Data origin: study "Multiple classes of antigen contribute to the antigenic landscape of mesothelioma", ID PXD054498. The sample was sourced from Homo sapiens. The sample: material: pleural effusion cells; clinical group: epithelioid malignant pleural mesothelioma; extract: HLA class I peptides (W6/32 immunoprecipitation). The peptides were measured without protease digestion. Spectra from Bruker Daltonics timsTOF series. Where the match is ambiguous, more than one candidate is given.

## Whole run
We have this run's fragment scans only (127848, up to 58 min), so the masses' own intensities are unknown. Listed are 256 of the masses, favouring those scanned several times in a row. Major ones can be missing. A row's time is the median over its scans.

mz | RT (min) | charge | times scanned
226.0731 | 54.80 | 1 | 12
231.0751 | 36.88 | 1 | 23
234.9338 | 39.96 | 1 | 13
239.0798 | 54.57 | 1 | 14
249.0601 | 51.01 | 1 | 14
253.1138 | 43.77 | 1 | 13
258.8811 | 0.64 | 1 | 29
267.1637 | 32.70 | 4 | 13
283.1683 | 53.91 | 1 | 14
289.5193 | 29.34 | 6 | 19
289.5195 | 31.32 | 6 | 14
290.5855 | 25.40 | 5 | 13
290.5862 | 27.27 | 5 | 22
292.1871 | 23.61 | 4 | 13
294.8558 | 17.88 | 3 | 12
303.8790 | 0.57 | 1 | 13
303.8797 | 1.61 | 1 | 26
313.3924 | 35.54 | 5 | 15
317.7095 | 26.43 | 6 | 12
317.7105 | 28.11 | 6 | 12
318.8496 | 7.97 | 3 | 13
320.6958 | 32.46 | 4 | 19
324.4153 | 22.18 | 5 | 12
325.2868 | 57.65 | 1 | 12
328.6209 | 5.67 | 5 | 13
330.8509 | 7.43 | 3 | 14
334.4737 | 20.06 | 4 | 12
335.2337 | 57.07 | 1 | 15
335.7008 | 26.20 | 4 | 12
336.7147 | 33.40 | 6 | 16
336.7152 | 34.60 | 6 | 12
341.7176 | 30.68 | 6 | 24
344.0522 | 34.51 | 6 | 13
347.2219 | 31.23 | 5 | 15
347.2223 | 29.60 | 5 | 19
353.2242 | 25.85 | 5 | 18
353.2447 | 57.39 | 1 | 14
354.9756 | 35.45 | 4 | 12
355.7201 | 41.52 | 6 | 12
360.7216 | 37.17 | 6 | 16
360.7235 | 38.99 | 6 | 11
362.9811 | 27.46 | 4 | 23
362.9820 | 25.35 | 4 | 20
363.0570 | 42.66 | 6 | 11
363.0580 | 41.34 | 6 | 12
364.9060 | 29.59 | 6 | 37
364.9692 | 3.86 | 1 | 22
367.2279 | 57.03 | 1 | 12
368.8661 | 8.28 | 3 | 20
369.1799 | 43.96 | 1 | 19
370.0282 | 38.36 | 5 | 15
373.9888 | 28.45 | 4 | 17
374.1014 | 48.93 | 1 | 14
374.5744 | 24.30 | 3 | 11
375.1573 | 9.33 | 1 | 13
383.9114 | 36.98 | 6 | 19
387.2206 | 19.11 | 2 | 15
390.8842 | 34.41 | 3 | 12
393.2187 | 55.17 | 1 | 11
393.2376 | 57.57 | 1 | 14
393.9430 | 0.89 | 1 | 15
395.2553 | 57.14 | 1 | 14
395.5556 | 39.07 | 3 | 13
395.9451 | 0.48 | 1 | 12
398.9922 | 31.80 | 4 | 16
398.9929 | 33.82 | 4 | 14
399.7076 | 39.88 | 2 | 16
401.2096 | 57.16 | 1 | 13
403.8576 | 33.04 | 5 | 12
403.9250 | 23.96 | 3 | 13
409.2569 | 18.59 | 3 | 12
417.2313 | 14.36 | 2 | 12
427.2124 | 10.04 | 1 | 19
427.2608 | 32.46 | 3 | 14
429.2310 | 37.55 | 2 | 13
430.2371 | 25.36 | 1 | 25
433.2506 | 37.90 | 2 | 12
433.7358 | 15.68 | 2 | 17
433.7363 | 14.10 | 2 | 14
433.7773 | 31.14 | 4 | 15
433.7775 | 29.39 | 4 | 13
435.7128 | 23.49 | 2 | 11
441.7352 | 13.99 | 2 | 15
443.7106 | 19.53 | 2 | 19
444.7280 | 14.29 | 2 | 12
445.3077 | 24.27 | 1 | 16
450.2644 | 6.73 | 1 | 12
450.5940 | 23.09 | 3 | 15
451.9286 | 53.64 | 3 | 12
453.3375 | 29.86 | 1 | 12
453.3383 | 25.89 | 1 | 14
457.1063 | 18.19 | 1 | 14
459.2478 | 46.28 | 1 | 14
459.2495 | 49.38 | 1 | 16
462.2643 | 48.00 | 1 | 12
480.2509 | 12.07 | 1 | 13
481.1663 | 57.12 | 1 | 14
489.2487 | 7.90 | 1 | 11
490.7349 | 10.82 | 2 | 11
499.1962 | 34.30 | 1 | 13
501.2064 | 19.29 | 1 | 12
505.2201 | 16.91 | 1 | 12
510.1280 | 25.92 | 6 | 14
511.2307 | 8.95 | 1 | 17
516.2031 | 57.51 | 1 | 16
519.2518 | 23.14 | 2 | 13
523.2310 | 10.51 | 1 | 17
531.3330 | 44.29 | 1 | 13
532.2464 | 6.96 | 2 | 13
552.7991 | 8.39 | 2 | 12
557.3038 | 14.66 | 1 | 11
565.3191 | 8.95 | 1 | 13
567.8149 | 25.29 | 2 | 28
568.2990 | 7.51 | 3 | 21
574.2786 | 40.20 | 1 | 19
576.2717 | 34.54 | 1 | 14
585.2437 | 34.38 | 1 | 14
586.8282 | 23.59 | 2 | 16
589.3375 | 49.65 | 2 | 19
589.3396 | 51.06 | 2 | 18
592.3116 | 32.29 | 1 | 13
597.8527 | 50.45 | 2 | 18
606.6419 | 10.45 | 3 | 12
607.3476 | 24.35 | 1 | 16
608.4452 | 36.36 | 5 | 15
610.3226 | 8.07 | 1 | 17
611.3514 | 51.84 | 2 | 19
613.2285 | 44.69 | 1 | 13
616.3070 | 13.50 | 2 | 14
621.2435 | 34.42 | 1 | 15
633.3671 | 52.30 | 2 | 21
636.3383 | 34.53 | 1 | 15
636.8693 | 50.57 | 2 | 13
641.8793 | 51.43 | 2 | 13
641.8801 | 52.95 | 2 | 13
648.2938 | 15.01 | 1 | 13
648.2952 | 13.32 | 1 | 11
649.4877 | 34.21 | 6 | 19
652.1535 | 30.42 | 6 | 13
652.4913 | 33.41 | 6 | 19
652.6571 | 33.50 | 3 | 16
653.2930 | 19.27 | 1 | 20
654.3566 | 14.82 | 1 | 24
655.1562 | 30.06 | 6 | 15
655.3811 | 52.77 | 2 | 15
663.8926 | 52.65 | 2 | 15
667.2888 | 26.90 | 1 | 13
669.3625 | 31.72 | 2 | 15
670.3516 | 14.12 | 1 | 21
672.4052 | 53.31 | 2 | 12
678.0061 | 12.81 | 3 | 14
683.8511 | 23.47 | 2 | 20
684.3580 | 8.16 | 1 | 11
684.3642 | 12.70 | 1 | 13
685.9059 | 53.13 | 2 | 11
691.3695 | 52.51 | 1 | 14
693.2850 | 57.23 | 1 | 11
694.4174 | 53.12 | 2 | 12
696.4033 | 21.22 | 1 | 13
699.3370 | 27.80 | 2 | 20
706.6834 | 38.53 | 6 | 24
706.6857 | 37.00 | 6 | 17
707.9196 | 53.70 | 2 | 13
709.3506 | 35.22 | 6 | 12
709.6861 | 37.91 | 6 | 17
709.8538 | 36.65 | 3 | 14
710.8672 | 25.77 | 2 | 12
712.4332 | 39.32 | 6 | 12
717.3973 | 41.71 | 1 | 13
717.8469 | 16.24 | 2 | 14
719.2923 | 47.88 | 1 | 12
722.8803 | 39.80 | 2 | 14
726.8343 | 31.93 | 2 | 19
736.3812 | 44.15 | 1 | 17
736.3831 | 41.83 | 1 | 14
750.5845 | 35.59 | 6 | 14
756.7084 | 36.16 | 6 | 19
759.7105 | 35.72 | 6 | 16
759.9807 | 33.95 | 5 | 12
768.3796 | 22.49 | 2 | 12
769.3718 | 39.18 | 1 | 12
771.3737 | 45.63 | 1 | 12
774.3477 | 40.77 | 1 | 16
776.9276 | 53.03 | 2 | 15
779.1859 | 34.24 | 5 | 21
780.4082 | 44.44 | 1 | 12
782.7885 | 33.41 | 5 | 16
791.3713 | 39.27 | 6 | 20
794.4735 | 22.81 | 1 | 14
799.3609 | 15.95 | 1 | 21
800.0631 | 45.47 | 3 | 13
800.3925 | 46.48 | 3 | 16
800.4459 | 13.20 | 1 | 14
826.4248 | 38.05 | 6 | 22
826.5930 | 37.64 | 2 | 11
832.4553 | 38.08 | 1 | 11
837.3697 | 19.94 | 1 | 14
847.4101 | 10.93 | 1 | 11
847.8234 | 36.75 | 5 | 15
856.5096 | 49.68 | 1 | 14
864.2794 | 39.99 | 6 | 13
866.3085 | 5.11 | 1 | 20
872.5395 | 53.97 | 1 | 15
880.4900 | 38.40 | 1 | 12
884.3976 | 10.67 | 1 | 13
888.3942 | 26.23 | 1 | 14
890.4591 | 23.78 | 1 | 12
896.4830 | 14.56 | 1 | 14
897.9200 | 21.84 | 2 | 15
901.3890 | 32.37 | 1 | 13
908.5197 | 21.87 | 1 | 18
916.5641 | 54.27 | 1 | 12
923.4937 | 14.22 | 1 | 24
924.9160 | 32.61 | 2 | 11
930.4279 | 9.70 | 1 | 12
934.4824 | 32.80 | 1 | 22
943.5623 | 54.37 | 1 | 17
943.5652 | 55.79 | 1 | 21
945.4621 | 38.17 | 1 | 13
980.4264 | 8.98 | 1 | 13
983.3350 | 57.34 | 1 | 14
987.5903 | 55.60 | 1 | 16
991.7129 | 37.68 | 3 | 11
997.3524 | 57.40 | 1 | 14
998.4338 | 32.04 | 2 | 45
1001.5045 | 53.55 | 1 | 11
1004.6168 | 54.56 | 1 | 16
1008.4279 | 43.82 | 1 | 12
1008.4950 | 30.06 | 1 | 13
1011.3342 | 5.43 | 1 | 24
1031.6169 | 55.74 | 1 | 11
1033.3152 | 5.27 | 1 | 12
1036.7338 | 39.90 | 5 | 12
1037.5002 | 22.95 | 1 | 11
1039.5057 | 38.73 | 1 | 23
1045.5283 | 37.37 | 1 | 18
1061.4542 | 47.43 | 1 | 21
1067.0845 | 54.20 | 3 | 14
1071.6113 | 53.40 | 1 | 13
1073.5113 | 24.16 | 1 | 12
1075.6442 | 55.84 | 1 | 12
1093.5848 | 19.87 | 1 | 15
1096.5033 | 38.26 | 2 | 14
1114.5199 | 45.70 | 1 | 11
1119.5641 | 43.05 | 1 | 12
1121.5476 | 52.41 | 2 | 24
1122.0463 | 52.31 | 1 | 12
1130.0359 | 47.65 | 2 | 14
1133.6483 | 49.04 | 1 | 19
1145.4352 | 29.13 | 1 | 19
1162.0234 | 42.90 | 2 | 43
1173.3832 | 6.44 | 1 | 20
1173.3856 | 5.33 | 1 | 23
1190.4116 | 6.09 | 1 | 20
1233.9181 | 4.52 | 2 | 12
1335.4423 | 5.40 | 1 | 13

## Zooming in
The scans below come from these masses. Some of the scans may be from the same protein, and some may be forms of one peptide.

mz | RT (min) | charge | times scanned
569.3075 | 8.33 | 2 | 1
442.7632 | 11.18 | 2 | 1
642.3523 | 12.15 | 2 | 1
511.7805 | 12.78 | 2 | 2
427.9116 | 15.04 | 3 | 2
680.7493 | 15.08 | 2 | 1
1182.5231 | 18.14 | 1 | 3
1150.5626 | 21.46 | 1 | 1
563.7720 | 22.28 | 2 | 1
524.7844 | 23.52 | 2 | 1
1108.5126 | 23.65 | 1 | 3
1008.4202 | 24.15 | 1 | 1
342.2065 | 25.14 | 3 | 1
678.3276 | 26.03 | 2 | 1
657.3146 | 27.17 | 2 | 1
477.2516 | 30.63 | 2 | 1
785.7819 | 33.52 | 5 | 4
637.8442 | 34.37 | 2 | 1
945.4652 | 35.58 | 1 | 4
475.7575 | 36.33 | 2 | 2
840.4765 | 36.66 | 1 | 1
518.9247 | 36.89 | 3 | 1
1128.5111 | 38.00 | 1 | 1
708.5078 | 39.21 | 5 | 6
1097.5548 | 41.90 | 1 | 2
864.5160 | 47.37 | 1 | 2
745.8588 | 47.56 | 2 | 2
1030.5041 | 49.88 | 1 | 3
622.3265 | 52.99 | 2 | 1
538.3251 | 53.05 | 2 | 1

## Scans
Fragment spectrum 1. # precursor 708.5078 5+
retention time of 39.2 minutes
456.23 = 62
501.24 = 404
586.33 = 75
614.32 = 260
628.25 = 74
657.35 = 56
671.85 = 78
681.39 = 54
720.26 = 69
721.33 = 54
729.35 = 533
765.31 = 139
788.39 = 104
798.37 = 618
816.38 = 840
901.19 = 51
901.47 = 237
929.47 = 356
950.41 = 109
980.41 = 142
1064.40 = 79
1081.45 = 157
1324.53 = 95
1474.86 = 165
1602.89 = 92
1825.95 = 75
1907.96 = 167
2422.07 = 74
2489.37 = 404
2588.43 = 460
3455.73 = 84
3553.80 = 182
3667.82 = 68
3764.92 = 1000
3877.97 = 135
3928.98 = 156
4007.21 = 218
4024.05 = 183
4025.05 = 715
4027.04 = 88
Peptide call: not identified

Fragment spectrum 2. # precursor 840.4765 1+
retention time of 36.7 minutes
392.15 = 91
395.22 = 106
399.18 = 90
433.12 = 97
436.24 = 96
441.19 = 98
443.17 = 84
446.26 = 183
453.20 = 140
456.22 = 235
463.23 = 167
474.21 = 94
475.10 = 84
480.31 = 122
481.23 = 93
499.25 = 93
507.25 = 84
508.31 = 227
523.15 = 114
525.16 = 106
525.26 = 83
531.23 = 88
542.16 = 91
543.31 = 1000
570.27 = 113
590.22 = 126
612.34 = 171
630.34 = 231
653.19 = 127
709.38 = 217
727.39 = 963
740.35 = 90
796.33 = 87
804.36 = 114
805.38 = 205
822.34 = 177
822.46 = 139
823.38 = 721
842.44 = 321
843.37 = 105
Peptide call: LPSPLKDA 80%; else IPSPIGGSL 5%; else none of these 15%
Peak identities for the leading candidate:
  446.26 y_4
  543.31 y_5
  630.34 y_6
  727.39 y_7
  395.22 b_4
  508.31 b_5
  612.34 y_6-18
  709.38 y_7-18
  480.31 a_5
  822.46 precursor-18

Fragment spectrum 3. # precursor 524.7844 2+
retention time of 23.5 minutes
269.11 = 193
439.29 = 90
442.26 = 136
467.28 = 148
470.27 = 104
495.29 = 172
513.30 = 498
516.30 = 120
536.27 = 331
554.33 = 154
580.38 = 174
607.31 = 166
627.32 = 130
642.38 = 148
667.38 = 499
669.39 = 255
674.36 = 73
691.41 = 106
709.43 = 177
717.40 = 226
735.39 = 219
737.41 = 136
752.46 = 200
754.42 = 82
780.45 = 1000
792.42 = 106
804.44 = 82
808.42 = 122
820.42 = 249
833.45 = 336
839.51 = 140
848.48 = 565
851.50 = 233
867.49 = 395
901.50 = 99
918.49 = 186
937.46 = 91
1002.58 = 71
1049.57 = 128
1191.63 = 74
Peptide call: AELKAPGISY 99%
Peak identities:
  269.11 y_2
  536.27 y_5
  607.31 y_6
  735.39 y_7
  848.48 y_8
  442.26 b_4
  513.30 b_5
  667.38 b_7
  780.45 b_8
  867.49 b_9
  717.40 y_7-18
  495.29 b_5-18
  752.46 a_8

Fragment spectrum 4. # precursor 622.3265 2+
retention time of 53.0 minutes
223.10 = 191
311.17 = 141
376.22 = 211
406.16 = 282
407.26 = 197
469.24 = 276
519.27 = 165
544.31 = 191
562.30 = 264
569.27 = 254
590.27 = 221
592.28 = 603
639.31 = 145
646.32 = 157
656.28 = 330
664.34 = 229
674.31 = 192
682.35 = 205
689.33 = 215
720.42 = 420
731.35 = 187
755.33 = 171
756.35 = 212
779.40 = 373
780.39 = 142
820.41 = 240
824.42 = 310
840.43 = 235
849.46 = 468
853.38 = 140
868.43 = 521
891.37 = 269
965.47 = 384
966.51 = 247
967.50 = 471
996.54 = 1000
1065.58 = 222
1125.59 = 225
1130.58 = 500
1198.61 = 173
Peptide call: IYNKYWPLF 99%
Peak identities:
  376.22 y_3
  562.30 y_4
  967.50 y_7
  1130.58 y_8
  682.35 b_5
  868.43 b_6
  965.47 b_7
  664.34 b_5-18
  840.43 a_6
  569.27 YNKY internal
  592.28 NKYW internal

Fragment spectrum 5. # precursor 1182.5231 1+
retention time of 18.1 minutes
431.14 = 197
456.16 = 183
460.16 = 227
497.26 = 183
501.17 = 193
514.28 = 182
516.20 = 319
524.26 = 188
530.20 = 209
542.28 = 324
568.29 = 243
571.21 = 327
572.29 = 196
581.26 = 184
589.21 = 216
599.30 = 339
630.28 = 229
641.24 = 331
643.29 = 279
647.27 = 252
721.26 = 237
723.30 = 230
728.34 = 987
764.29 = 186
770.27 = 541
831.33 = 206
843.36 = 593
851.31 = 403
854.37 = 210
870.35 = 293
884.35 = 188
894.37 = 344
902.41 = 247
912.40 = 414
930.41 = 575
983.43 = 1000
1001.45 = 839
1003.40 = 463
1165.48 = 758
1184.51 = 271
Peptide call: AEIVEGEDSAY 90%
Peak identities:
  641.24 y_6
  770.27 y_7
  542.28 b_5
  599.30 b_6
  728.34 b_7
  843.36 b_8
  930.41 b_9
  1001.45 b_10
  851.31 y_8-18
  524.26 b_5-18
  912.40 b_9-18
  983.43 b_10-18
  902.41 a_9
  1165.48 precursor-17
  431.14 EGED internal

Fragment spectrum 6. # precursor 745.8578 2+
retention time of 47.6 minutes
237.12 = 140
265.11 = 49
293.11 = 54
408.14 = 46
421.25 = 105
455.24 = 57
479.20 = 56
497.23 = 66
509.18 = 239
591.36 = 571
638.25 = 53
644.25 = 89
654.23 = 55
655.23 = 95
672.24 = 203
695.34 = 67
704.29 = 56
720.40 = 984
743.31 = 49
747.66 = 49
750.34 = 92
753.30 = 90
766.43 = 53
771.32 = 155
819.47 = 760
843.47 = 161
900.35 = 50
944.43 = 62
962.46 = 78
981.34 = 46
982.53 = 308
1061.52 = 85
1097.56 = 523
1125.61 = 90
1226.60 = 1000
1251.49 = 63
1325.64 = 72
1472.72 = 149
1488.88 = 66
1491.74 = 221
Peptide call: TYEDYVEGLRVF 99%
Peak identities:
  421.25 y_3
  591.36 y_5
  720.40 y_6
  819.47 y_7
  982.53 y_8
  1097.56 y_9
  695.34 y_11(2+)
  265.11 b_2
  509.18 b_4
  672.24 b_5
  771.32 b_6
  900.35 b_7
  1325.64 b_11
  654.23 b_5-18
  753.30 b_6-18
  237.12 a_2
  644.25 a_5
  743.31 a_6
  293.11 YE internal
  408.14 YED internal

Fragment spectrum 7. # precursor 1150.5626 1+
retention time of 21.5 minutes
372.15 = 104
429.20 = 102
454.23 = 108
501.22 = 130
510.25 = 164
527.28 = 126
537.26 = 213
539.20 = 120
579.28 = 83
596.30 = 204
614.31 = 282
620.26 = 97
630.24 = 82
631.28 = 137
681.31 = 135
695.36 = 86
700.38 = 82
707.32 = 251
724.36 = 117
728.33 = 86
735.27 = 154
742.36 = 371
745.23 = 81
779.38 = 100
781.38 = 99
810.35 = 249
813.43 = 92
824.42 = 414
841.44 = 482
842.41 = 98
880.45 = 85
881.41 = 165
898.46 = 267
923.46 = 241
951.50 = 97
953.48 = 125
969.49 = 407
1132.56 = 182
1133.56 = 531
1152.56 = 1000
Peptide call: QVLEGSQVGAY 99%
Peak identities:
  537.26 y_5
  681.31 y_7
  810.35 y_8
  527.28 b_5
  614.31 b_6
  742.36 b_7
  841.44 b_8
  898.46 b_9
  969.49 b_10
  510.25 b_5-17
  596.30 b_6-18
  724.36 b_7-18
  824.42 b_8-17
  880.45 b_9-18
  1132.56 precursor-18
  1133.56 precursor-17

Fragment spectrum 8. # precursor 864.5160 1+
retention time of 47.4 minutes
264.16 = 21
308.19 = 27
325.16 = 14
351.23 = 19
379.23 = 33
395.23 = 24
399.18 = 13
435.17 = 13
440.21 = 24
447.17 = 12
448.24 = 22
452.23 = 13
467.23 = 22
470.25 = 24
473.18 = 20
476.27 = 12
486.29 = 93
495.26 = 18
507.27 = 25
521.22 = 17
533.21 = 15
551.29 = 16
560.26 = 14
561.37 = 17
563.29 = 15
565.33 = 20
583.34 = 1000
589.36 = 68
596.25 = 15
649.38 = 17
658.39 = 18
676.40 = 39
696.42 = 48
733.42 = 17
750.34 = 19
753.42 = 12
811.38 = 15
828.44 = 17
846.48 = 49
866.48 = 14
Peptide call: APLPPLSGL 99%
Peak identities:
  486.29 y_5
  583.34 y_6
  696.42 y_7
  379.23 b_4
  589.36 b_6
  676.40 b_7
  733.42 b_8
  565.33 y_6-18
  658.39 b_7-18
  561.37 a_6
  308.19 PLP internal
  395.23 PPLS internal

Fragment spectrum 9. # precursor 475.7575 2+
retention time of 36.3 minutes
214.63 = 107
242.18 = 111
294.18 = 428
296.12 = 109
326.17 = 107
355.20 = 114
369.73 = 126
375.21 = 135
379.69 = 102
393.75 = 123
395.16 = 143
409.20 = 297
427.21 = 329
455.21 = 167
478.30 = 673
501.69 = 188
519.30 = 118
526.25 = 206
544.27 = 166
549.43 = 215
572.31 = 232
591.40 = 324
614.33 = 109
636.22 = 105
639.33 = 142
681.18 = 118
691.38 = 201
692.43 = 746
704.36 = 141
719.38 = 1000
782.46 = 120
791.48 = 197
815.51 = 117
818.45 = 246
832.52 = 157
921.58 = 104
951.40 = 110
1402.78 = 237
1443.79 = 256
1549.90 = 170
Peptide call: EETLALKF 99%
Peak identities:
  294.18 y_2
  478.30 y_4
  591.40 y_5
  692.43 y_6
  544.27 b_5
  455.21 b_4-18
  526.25 b_5-18
  639.33 b_6-18

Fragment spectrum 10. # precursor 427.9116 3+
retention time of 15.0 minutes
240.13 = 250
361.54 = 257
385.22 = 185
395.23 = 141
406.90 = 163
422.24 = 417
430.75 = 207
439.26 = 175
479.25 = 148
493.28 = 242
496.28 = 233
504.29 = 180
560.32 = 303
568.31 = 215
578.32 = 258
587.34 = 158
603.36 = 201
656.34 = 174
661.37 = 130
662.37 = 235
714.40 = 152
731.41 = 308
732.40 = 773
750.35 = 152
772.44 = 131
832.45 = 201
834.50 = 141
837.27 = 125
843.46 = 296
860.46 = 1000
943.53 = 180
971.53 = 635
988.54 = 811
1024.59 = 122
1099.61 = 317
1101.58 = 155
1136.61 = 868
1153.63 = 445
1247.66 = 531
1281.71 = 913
Peptide call: KEVRIYAQKF 99%
Peak identities:
  422.24 y_3
  493.28 y_4
  656.34 y_5
  385.22 y_6(2+)
  1024.59 y_8
  1153.63 y_9
  395.23 b_6(2+)
  430.75 b_7(2+)
  988.54 b_8
  504.29 y_8-17(2+)
  1136.61 y_9-17
  568.31 y_9-18(2+)
  240.13 b_2-18
  496.28 b_4-17
  772.44 b_6-17
  843.46 b_7-17
  971.53 b_8-17
  1099.61 b_9-17
  1281.71 precursor

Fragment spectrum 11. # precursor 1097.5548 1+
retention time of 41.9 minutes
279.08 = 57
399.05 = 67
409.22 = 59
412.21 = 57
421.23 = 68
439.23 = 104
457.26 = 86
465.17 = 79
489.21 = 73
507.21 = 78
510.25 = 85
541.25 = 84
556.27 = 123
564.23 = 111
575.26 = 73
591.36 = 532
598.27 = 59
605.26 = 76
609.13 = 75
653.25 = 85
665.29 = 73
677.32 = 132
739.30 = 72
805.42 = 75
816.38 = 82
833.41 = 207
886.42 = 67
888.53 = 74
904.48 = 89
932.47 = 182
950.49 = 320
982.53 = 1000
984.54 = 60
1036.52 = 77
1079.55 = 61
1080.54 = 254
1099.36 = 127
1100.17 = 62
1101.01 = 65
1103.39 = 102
Compared with scan 6, the neutral mass is about 393.15 Da lighter. The peaks in common include that scan's y_5 and y_8. Moved by the same mass: scan 6's b_7 to 507.21 (b_4 here), b_11 to 932.47 (b_8 here).
Peptide call: DYVEGLRVF 99%
Peak identities:
  591.36 y_5
  982.53 y_8
  507.21 b_4
  564.23 b_5
  677.32 b_6
  833.41 b_7
  932.47 b_8
  816.38 b_7-17
  805.42 a_7
  904.48 a_8
  1079.55 precursor-18
  1080.54 precursor-17

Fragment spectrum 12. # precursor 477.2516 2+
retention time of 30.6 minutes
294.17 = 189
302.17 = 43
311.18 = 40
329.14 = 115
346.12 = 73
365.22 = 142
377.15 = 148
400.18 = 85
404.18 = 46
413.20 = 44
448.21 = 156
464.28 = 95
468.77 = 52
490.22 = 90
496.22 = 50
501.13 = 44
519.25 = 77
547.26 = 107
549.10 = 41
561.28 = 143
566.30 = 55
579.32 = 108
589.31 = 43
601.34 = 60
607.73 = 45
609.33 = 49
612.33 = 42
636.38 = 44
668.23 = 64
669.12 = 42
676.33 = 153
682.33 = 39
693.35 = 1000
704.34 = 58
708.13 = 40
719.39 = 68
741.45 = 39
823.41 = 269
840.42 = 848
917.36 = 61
Peptide call: IFNDVAKF 98%
Peak identities:
  294.17 y_2
  365.22 y_3
  464.28 y_4
  579.32 y_5
  693.35 y_6
  840.42 y_7
  490.22 b_4
  589.31 b_5
  561.28 y_5-18
  676.33 y_6-17
  823.41 y_7-17
  329.14 NDV internal
  377.15 FND internal
  400.18 NDVA internal

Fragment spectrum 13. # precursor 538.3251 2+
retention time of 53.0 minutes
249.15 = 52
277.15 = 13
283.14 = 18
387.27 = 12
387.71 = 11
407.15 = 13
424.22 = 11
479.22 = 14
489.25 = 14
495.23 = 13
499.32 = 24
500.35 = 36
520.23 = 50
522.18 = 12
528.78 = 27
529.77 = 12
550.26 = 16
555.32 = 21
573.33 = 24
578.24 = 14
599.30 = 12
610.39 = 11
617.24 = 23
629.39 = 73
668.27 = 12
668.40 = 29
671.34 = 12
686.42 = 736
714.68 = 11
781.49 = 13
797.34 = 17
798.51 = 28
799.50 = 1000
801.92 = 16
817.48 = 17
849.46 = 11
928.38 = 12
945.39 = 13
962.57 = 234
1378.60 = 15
Peptide call: LYLGELVRL 95%
Peak identities:
  387.27 y_3
  500.35 y_4
  629.39 y_5
  686.42 y_6
  799.50 y_7
  962.57 y_8
  277.15 b_2
  668.40 y_6-18
  781.49 y_7-18
  249.15 a_2

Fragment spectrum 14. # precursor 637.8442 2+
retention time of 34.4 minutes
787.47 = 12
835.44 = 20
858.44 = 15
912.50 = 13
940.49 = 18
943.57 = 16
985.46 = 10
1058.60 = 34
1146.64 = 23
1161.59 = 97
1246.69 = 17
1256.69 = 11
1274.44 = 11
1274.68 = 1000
Peptide call: SEDRTIRVWL 90%
Peak identities:
  787.47 y_6
  943.57 y_7
  1058.60 y_8
  858.44 b_7
  940.49 b_8-17
  1274.68 precursor

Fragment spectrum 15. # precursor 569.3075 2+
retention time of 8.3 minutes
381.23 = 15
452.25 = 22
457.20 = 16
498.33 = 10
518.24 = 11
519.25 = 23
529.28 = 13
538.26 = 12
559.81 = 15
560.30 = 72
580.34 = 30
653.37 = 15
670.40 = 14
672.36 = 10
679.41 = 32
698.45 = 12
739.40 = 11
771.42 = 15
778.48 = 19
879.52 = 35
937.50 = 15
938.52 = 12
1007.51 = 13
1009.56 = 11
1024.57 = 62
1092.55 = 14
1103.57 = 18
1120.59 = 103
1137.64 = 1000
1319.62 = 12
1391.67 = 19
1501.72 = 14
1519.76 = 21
Peptide call: EETVVKAKAY 90%
Peak identities:
  452.25 y_4
  580.34 y_5
  679.41 y_6
  778.48 y_7
  879.52 y_8
  381.23 y_7-17(2+)
  739.40 b_7-18
  938.52 b_9-18
  560.30 precursor-18(2+)

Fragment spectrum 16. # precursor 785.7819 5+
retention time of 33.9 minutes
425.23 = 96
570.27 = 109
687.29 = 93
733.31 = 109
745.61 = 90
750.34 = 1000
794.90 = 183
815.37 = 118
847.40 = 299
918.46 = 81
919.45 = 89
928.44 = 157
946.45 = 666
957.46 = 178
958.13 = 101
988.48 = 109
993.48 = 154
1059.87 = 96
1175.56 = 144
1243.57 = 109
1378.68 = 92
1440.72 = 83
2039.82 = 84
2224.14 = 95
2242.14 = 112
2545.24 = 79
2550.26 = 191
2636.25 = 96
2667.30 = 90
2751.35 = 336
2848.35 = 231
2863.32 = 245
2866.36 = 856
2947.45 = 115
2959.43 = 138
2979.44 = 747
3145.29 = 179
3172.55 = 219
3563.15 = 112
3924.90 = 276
Peptide call: unknown

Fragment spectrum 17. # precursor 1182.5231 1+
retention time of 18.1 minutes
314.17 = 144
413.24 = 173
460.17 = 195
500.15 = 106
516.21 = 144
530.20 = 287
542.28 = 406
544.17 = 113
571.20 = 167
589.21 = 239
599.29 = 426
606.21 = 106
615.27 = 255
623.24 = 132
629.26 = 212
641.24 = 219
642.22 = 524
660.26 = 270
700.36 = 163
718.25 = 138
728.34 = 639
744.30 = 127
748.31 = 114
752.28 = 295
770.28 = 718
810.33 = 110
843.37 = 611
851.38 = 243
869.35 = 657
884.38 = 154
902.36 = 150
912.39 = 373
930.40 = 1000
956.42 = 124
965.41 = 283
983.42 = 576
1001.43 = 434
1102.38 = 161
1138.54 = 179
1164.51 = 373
The same precursor as scan 5 and at about the same time. The peaks in common include scan 5's b_5, b_6, b_7, b_8, b_9, b_10, y_6 and y_7.
Peptide call: AEIVEGEDSAY 90%
Peak identities:
  641.24 y_6
  770.28 y_7
  869.35 y_8
  314.17 b_3
  413.24 b_4
  542.28 b_5
  599.29 b_6
  728.34 b_7
  843.37 b_8
  930.40 b_9
  1001.43 b_10
  752.28 y_7-18
  912.39 b_9-18
  983.42 b_10-18

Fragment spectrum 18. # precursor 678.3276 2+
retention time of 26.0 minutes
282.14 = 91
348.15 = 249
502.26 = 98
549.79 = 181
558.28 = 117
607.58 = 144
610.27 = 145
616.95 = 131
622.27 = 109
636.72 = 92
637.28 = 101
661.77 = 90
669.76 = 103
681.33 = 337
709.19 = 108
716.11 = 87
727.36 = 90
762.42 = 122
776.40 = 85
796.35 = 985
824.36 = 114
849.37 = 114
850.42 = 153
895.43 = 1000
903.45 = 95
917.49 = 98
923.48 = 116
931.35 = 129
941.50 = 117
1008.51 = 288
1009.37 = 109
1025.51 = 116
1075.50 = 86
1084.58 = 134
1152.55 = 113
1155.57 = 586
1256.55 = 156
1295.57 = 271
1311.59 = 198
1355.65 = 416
Peptide call: AEFIVDTRNAGY 99%
Peak identities:
  681.33 y_6
  796.35 y_7
  895.43 y_8
  1008.51 y_9
  1155.57 y_10
  348.15 b_3
  776.40 b_7
  1355.65 precursor

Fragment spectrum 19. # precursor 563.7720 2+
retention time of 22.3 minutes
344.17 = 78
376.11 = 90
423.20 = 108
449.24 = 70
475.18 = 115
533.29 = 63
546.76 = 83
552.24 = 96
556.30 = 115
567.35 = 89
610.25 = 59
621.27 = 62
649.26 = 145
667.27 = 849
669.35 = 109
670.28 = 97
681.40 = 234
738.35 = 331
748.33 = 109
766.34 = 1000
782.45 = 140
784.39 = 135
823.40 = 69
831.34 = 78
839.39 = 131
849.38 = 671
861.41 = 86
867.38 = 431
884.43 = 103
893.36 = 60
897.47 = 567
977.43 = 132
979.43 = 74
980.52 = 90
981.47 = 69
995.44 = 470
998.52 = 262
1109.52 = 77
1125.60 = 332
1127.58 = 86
Peptide call: KYMEDVTQI 99%
Peak identities:
  423.20 b_3
  552.24 b_4
  667.27 b_5
  766.34 b_6
  867.38 b_7
  995.44 b_8
  649.26 b_5-18
  748.33 b_6-18
  849.38 b_7-18
  977.43 b_8-18
  738.35 a_6
  839.39 a_7
  376.11 MED internal
  475.18 MEDV internal

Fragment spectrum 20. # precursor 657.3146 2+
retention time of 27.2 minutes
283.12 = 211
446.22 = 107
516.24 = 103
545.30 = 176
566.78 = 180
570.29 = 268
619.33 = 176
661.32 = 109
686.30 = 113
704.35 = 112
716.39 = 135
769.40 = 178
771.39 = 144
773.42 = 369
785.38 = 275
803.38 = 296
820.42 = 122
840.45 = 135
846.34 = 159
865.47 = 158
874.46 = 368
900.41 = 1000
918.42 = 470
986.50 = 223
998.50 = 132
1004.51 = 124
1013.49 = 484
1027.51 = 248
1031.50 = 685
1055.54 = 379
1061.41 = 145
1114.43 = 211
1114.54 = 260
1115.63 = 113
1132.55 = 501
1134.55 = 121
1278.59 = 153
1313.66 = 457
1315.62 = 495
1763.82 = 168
Peptide call: EEGPYKVDITY 99%
Peak identities:
  283.12 y_2
  998.50 y_8
  1055.54 y_9
  704.35 b_6
  803.38 b_7
  918.42 b_8
  1031.50 b_9
  516.24 b_9(2+)
  1132.55 b_10
  566.78 b_10(2+)
  686.30 b_6-18
  785.38 b_7-18
  900.41 b_8-18
  1013.49 b_9-18
  1114.54 b_10-18
  716.39 PYKVDI internal

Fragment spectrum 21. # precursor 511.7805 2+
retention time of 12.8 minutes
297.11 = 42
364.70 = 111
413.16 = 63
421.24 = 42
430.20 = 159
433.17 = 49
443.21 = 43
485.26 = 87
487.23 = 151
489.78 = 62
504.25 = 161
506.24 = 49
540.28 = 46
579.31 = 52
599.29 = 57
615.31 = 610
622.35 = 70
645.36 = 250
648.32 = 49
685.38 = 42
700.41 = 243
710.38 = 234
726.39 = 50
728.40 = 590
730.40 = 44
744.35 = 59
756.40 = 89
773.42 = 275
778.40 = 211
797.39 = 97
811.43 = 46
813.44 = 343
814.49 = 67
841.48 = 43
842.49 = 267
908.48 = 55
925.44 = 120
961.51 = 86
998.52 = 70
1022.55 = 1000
Peptide call: RTGDGKILY 99%
Peak identities:
  430.20 b_4
  487.23 b_5
  615.31 b_6
  728.40 b_7
  364.70 b_7(2+)
  841.48 b_8
  421.24 b_8(2+)
  413.16 b_4-17
  710.38 b_7-18
  700.41 a_7
  1022.55 precursor

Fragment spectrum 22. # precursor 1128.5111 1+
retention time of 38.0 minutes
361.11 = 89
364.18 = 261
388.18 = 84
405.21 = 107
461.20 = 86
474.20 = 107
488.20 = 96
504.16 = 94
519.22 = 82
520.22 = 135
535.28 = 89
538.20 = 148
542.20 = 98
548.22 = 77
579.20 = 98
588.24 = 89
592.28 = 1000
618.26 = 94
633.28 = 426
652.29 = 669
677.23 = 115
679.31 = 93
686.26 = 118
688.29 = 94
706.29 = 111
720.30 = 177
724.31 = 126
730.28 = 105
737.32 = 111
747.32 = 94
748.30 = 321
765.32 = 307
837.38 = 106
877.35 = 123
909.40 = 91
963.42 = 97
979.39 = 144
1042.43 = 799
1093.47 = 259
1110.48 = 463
Peptide call: QYLMDNPTF 90%
Peak identities:
  364.18 y_3
  724.31 y_6
  837.38 y_7
  405.21 b_3
  765.32 b_6
  963.42 b_8
  461.20 y_4-17
  706.29 y_6-18
  519.22 b_4-17
  633.28 b_5-18
  747.32 b_6-18
  748.30 b_6-17
  737.32 a_6
  1110.48 precursor-18
  474.20 LMDN internal

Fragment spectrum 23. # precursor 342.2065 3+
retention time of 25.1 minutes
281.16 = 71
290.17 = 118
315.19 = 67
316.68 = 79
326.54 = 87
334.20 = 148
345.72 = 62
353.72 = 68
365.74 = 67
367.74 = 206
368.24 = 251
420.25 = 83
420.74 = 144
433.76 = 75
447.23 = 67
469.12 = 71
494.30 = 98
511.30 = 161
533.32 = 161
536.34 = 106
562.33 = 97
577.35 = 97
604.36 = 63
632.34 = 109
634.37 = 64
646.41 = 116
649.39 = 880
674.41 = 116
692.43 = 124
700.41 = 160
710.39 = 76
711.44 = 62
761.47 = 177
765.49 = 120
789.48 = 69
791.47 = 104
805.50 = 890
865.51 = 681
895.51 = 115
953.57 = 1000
Peptide call: APRAPRLML 60%; else none of these 40%
Peak identities:
  315.19 y_5(2+)
  700.41 y_6
  953.57 y_8
  649.39 b_6
  420.25 y_7-17(2+)
  632.34 b_6-17
  316.68 b_6-17(2+)

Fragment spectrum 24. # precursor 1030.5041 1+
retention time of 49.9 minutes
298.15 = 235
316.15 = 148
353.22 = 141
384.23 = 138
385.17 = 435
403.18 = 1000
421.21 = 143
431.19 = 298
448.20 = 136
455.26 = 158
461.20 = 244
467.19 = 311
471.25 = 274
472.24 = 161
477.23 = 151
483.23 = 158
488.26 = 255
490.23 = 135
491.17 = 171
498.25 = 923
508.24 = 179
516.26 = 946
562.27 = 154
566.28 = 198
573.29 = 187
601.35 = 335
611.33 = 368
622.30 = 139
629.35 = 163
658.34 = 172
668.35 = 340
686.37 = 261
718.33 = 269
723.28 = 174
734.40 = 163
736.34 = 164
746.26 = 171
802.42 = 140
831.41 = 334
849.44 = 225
Peptide call: SLSDLIGYY 99%
Peak identities:
  403.18 b_4
  516.26 b_5
  629.35 b_6
  686.37 b_7
  849.44 b_8
  385.17 b_4-18
  498.25 b_5-18
  611.33 b_6-18
  668.35 b_7-18
  831.41 b_8-18
  488.26 a_5
  601.35 a_6
  316.15 LSD internal

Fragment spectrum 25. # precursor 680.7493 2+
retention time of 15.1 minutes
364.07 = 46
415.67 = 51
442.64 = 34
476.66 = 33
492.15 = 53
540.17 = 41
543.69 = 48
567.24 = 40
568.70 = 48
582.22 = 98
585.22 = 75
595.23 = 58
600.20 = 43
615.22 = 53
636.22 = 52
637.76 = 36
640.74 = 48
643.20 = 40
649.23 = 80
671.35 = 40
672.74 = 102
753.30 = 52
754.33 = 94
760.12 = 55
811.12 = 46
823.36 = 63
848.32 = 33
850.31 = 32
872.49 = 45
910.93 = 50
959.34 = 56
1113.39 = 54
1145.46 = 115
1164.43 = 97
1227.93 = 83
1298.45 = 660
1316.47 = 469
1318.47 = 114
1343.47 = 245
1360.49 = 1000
Peptide call: unassigned

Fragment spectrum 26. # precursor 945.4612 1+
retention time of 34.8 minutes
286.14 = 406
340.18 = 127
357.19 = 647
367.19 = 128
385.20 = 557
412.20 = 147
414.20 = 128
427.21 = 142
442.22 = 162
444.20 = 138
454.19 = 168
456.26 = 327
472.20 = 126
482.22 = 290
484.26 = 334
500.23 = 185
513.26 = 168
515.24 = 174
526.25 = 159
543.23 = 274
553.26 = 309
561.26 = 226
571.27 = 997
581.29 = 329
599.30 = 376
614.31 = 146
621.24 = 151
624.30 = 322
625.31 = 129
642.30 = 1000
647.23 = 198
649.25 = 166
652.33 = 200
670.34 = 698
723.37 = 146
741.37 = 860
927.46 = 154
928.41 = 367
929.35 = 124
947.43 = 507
Peptide call: VEGVVDAAW 99%
Peak identities:
  561.26 y_5
  286.14 b_3
  385.20 b_4
  599.30 b_6
  670.34 b_7
  741.37 b_8
  367.19 b_4-18
  581.29 b_6-18
  652.33 b_7-18
  723.37 b_8-18
  927.46 precursor-18

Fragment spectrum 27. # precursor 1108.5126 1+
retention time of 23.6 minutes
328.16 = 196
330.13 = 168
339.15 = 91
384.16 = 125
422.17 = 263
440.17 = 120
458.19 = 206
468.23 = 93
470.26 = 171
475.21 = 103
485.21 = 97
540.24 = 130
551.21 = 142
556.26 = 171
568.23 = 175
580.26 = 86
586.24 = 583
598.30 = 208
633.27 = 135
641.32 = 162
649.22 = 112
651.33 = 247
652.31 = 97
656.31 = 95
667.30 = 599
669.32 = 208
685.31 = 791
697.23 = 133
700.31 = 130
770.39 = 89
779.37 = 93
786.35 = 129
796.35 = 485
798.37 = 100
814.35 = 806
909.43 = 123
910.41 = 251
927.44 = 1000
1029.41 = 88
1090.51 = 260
Peptide call: EEAQQVELY 99%
Peak identities:
  651.33 y_5
  330.13 b_3
  458.19 b_4
  586.24 b_5
  685.31 b_6
  814.35 b_7
  927.44 b_8
  440.17 b_4-18
  568.23 b_5-18
  667.30 b_6-18
  796.35 b_7-18
  909.43 b_8-18
  910.41 b_8-17
  786.35 a_7
  1090.51 precursor-18
  328.16 AQQ internal
  470.26 QVEL internal

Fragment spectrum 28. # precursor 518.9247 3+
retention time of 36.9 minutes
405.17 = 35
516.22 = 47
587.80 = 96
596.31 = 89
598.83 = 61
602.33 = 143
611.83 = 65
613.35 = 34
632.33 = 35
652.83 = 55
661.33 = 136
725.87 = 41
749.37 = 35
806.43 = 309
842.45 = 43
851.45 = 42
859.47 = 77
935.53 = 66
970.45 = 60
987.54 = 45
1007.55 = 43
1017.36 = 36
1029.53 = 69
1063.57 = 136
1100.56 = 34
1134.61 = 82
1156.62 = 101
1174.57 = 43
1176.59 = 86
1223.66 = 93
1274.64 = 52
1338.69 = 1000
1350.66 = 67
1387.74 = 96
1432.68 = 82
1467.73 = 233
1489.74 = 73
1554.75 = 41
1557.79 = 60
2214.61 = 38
Peptide call: SEFQEKGFRIQW 99%
Peak identities:
  602.33 y_4
  806.43 y_6
  1063.57 y_8
  596.31 y_9(2+)
  1338.69 y_10
  1467.73 y_11
  611.83 b_10(2+)
  1350.66 b_11
  1174.57 y_9-17
  587.80 y_9-17(2+)
  661.33 y_10-17(2+)
  725.87 y_11-17(2+)
  1554.75 precursor
  405.17 EFQ internal

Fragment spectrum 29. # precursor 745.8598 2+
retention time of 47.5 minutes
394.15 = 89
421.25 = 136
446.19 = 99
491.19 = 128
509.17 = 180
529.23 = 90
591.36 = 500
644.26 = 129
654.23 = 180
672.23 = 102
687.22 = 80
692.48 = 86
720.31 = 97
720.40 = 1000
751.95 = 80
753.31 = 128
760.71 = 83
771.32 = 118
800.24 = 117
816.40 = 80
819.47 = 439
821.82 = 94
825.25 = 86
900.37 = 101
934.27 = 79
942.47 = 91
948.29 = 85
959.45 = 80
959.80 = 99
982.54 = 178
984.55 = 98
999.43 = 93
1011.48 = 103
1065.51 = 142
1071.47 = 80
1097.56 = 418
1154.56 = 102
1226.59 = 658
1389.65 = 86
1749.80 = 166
The same precursor as scan 6 and at about the same time. Shared peaks include that scan's b_6, b_7, y_3, y_5, y_6, y_7, y_8 and y_9.
Peptide call: TYEDYVEGLRVF 99%
Peak identities:
  421.25 y_3
  591.36 y_5
  720.40 y_6
  819.47 y_7
  982.54 y_8
  1097.56 y_9
  1389.65 y_11
  394.15 b_3
  509.17 b_4
  672.23 b_5
  771.32 b_6
  900.37 b_7
  1226.59 b_10
  491.19 b_4-18
  654.23 b_5-18
  753.31 b_6-18
  644.26 a_5

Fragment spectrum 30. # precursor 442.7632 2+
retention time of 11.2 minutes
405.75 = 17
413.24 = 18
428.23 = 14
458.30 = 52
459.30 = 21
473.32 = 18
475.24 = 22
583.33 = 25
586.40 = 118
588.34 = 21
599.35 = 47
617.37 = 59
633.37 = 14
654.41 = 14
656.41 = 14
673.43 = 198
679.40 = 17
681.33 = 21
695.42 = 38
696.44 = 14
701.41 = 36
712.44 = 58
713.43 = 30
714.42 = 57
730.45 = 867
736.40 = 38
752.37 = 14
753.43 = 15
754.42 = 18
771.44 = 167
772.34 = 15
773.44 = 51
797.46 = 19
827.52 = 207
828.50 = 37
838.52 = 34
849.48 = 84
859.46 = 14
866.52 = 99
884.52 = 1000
Peptide call: GPGSKRLGI 99%
Peak identities:
  458.30 y_4
  586.40 y_5
  673.43 y_6
  730.45 y_7
  827.52 y_8
  583.33 b_6
  753.43 b_8
  656.41 y_6-17
  712.44 y_7-18
  713.43 y_7-17
  405.75 y_8-17(2+)
  679.40 b_7-17
  736.40 b_8-17
  884.52 precursor
  459.30 y_4 iso1

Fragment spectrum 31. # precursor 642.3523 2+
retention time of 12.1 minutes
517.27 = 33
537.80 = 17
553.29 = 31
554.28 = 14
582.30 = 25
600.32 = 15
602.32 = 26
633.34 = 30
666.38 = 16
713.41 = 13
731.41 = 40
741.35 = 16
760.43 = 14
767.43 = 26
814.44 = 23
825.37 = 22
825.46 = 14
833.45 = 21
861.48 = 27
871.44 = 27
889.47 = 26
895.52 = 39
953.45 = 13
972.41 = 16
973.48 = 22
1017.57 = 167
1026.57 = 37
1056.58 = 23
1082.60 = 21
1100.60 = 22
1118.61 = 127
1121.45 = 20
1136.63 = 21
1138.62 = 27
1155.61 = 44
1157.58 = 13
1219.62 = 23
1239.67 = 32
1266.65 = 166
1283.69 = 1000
Peptide call: KEMKTITGKTF 99%
Peak identities:
  553.29 y_5
  666.38 y_6
  767.43 y_7
  895.52 y_8
  1026.57 y_9
  1155.61 y_10
  517.27 b_4
  731.41 b_6
  889.47 b_8
  1017.57 b_9
  1118.61 b_10
  600.32 b_5-18
  713.41 b_6-18
  814.44 b_7-18
  871.44 b_8-18
  1100.60 b_10-18
  861.48 a_8
  633.34 precursor-18(2+)
  1283.69 precursor

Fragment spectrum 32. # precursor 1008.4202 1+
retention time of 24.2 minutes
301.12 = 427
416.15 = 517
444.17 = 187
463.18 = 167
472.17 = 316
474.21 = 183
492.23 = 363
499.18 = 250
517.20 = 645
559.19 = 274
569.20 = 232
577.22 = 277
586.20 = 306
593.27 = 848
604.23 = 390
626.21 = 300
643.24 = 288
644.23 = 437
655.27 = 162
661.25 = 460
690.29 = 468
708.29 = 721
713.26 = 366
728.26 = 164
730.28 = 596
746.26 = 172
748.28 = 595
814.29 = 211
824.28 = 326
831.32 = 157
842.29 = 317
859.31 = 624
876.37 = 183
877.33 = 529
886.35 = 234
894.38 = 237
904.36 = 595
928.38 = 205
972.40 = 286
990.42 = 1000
Peptide call: NWDTSGSEL 99%
Peak identities:
  492.23 y_5
  593.27 y_6
  708.29 y_7
  894.38 y_8
  301.12 b_2
  416.15 b_3
  517.20 b_4
  604.23 b_5
  661.25 b_6
  748.28 b_7
  877.33 b_8
  474.21 y_5-18
  690.29 y_7-18
  876.37 y_8-18
  643.24 b_6-18
  644.23 b_6-17
  730.28 b_7-18
  859.31 b_8-18
  990.42 precursor-18

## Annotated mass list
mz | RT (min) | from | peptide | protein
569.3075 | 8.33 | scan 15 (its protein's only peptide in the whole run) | EETVVKAKAY | USP3 (rests on one peptide)
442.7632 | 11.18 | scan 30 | GPGSKRLGI | PIK3R5
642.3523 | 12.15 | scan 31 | KEMKTITGKTF | ARPC2
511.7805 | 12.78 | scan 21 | RTGDGKILY | MYL6
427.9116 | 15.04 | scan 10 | KEVRIYAQKF | POLR2B
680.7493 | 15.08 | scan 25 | unknown | -
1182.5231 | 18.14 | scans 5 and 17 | AEIVEGEDSAY | FLNC
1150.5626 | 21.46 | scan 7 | QVLEGSQVGAY | ITGA3
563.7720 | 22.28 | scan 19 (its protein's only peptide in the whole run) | KYMEDVTQI | PPM1D (rests on one peptide)
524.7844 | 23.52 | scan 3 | AELKAPGISY | PIK3R5
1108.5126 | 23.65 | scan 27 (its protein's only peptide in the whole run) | EEAQQVELY | UAP1 (rests on one peptide)
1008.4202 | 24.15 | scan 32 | NWDTSGSEL | PRPF40A
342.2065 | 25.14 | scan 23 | APRAPRLML (uncertain) | ITGA3, if the peptide is right
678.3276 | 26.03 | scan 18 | AEFIVDTRNAGY | FLNC
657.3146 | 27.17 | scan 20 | EEGPYKVDITY | FLNC
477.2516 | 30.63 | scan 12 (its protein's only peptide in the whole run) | IFNDVAKF | CMTM3 (rests on one peptide)
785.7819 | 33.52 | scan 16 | unknown | -
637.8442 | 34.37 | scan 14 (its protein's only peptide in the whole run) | SEDRTIRVWL | WDFY1 (rests on one peptide)
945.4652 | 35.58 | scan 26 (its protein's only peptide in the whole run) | VEGVVDAAW | ALDH16A1 (rests on one peptide)
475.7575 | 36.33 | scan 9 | EETLALKF | ARPC2
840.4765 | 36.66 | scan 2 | LPSPLKDA (uncertain) | -
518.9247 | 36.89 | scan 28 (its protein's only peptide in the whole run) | SEFQEKGFRIQW | R3HCC1 (rests on one peptide)
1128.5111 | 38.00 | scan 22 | QYLMDNPTF | PRPF40A
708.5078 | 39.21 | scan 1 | unknown | -
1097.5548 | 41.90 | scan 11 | DYVEGLRVF | MYL6
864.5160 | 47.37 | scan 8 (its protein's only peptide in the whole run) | APLPPLSGL | LMAN2L (rests on one peptide)
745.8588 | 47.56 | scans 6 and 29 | TYEDYVEGLRVF | MYL6
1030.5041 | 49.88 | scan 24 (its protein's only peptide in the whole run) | SLSDLIGYY | RASA1 (rests on one peptide)
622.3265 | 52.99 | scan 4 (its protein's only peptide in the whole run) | IYNKYWPLF | LEPROTL1 (rests on one peptide)
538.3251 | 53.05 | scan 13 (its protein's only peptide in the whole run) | LYLGELVRL | HK3 (or a close relative) (rests on one peptide)

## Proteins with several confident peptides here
- Scans 3 and 30: 2 peptides of Phosphoinositide 3-kinase regulatory subunit 5 (PIK3R5, Q8WYR1). These scans cover residues 132-141 and 710-718 of its 880 residues.
- Scans 5, 17, 18 and 20: 3 peptides of Filamin-C (FLNC, Q14315). These scans cover residues 1032-1042, 2060-2071 and 2264-2274 of its 2725 residues.
- Scans 6, 11, 21 and 29: 3 peptides of Myosin light polypeptide 6 (MYL6, P60660). These scans cover residues 21-29 and 85-96 of its 151 residues.
- Scans 9 and 31: 2 peptides of Actin-related protein 2/3 complex subunit 2 (ARPC2, O15144). These scans cover residues 12-19 and 287-297 of its 300 residues.
- Scans 22 and 32: 2 peptides of Pre-mRNA-processing factor 40 homolog A (PRPF40A, O75400). These scans cover residues 555-563 and 929-937 of its 957 residues.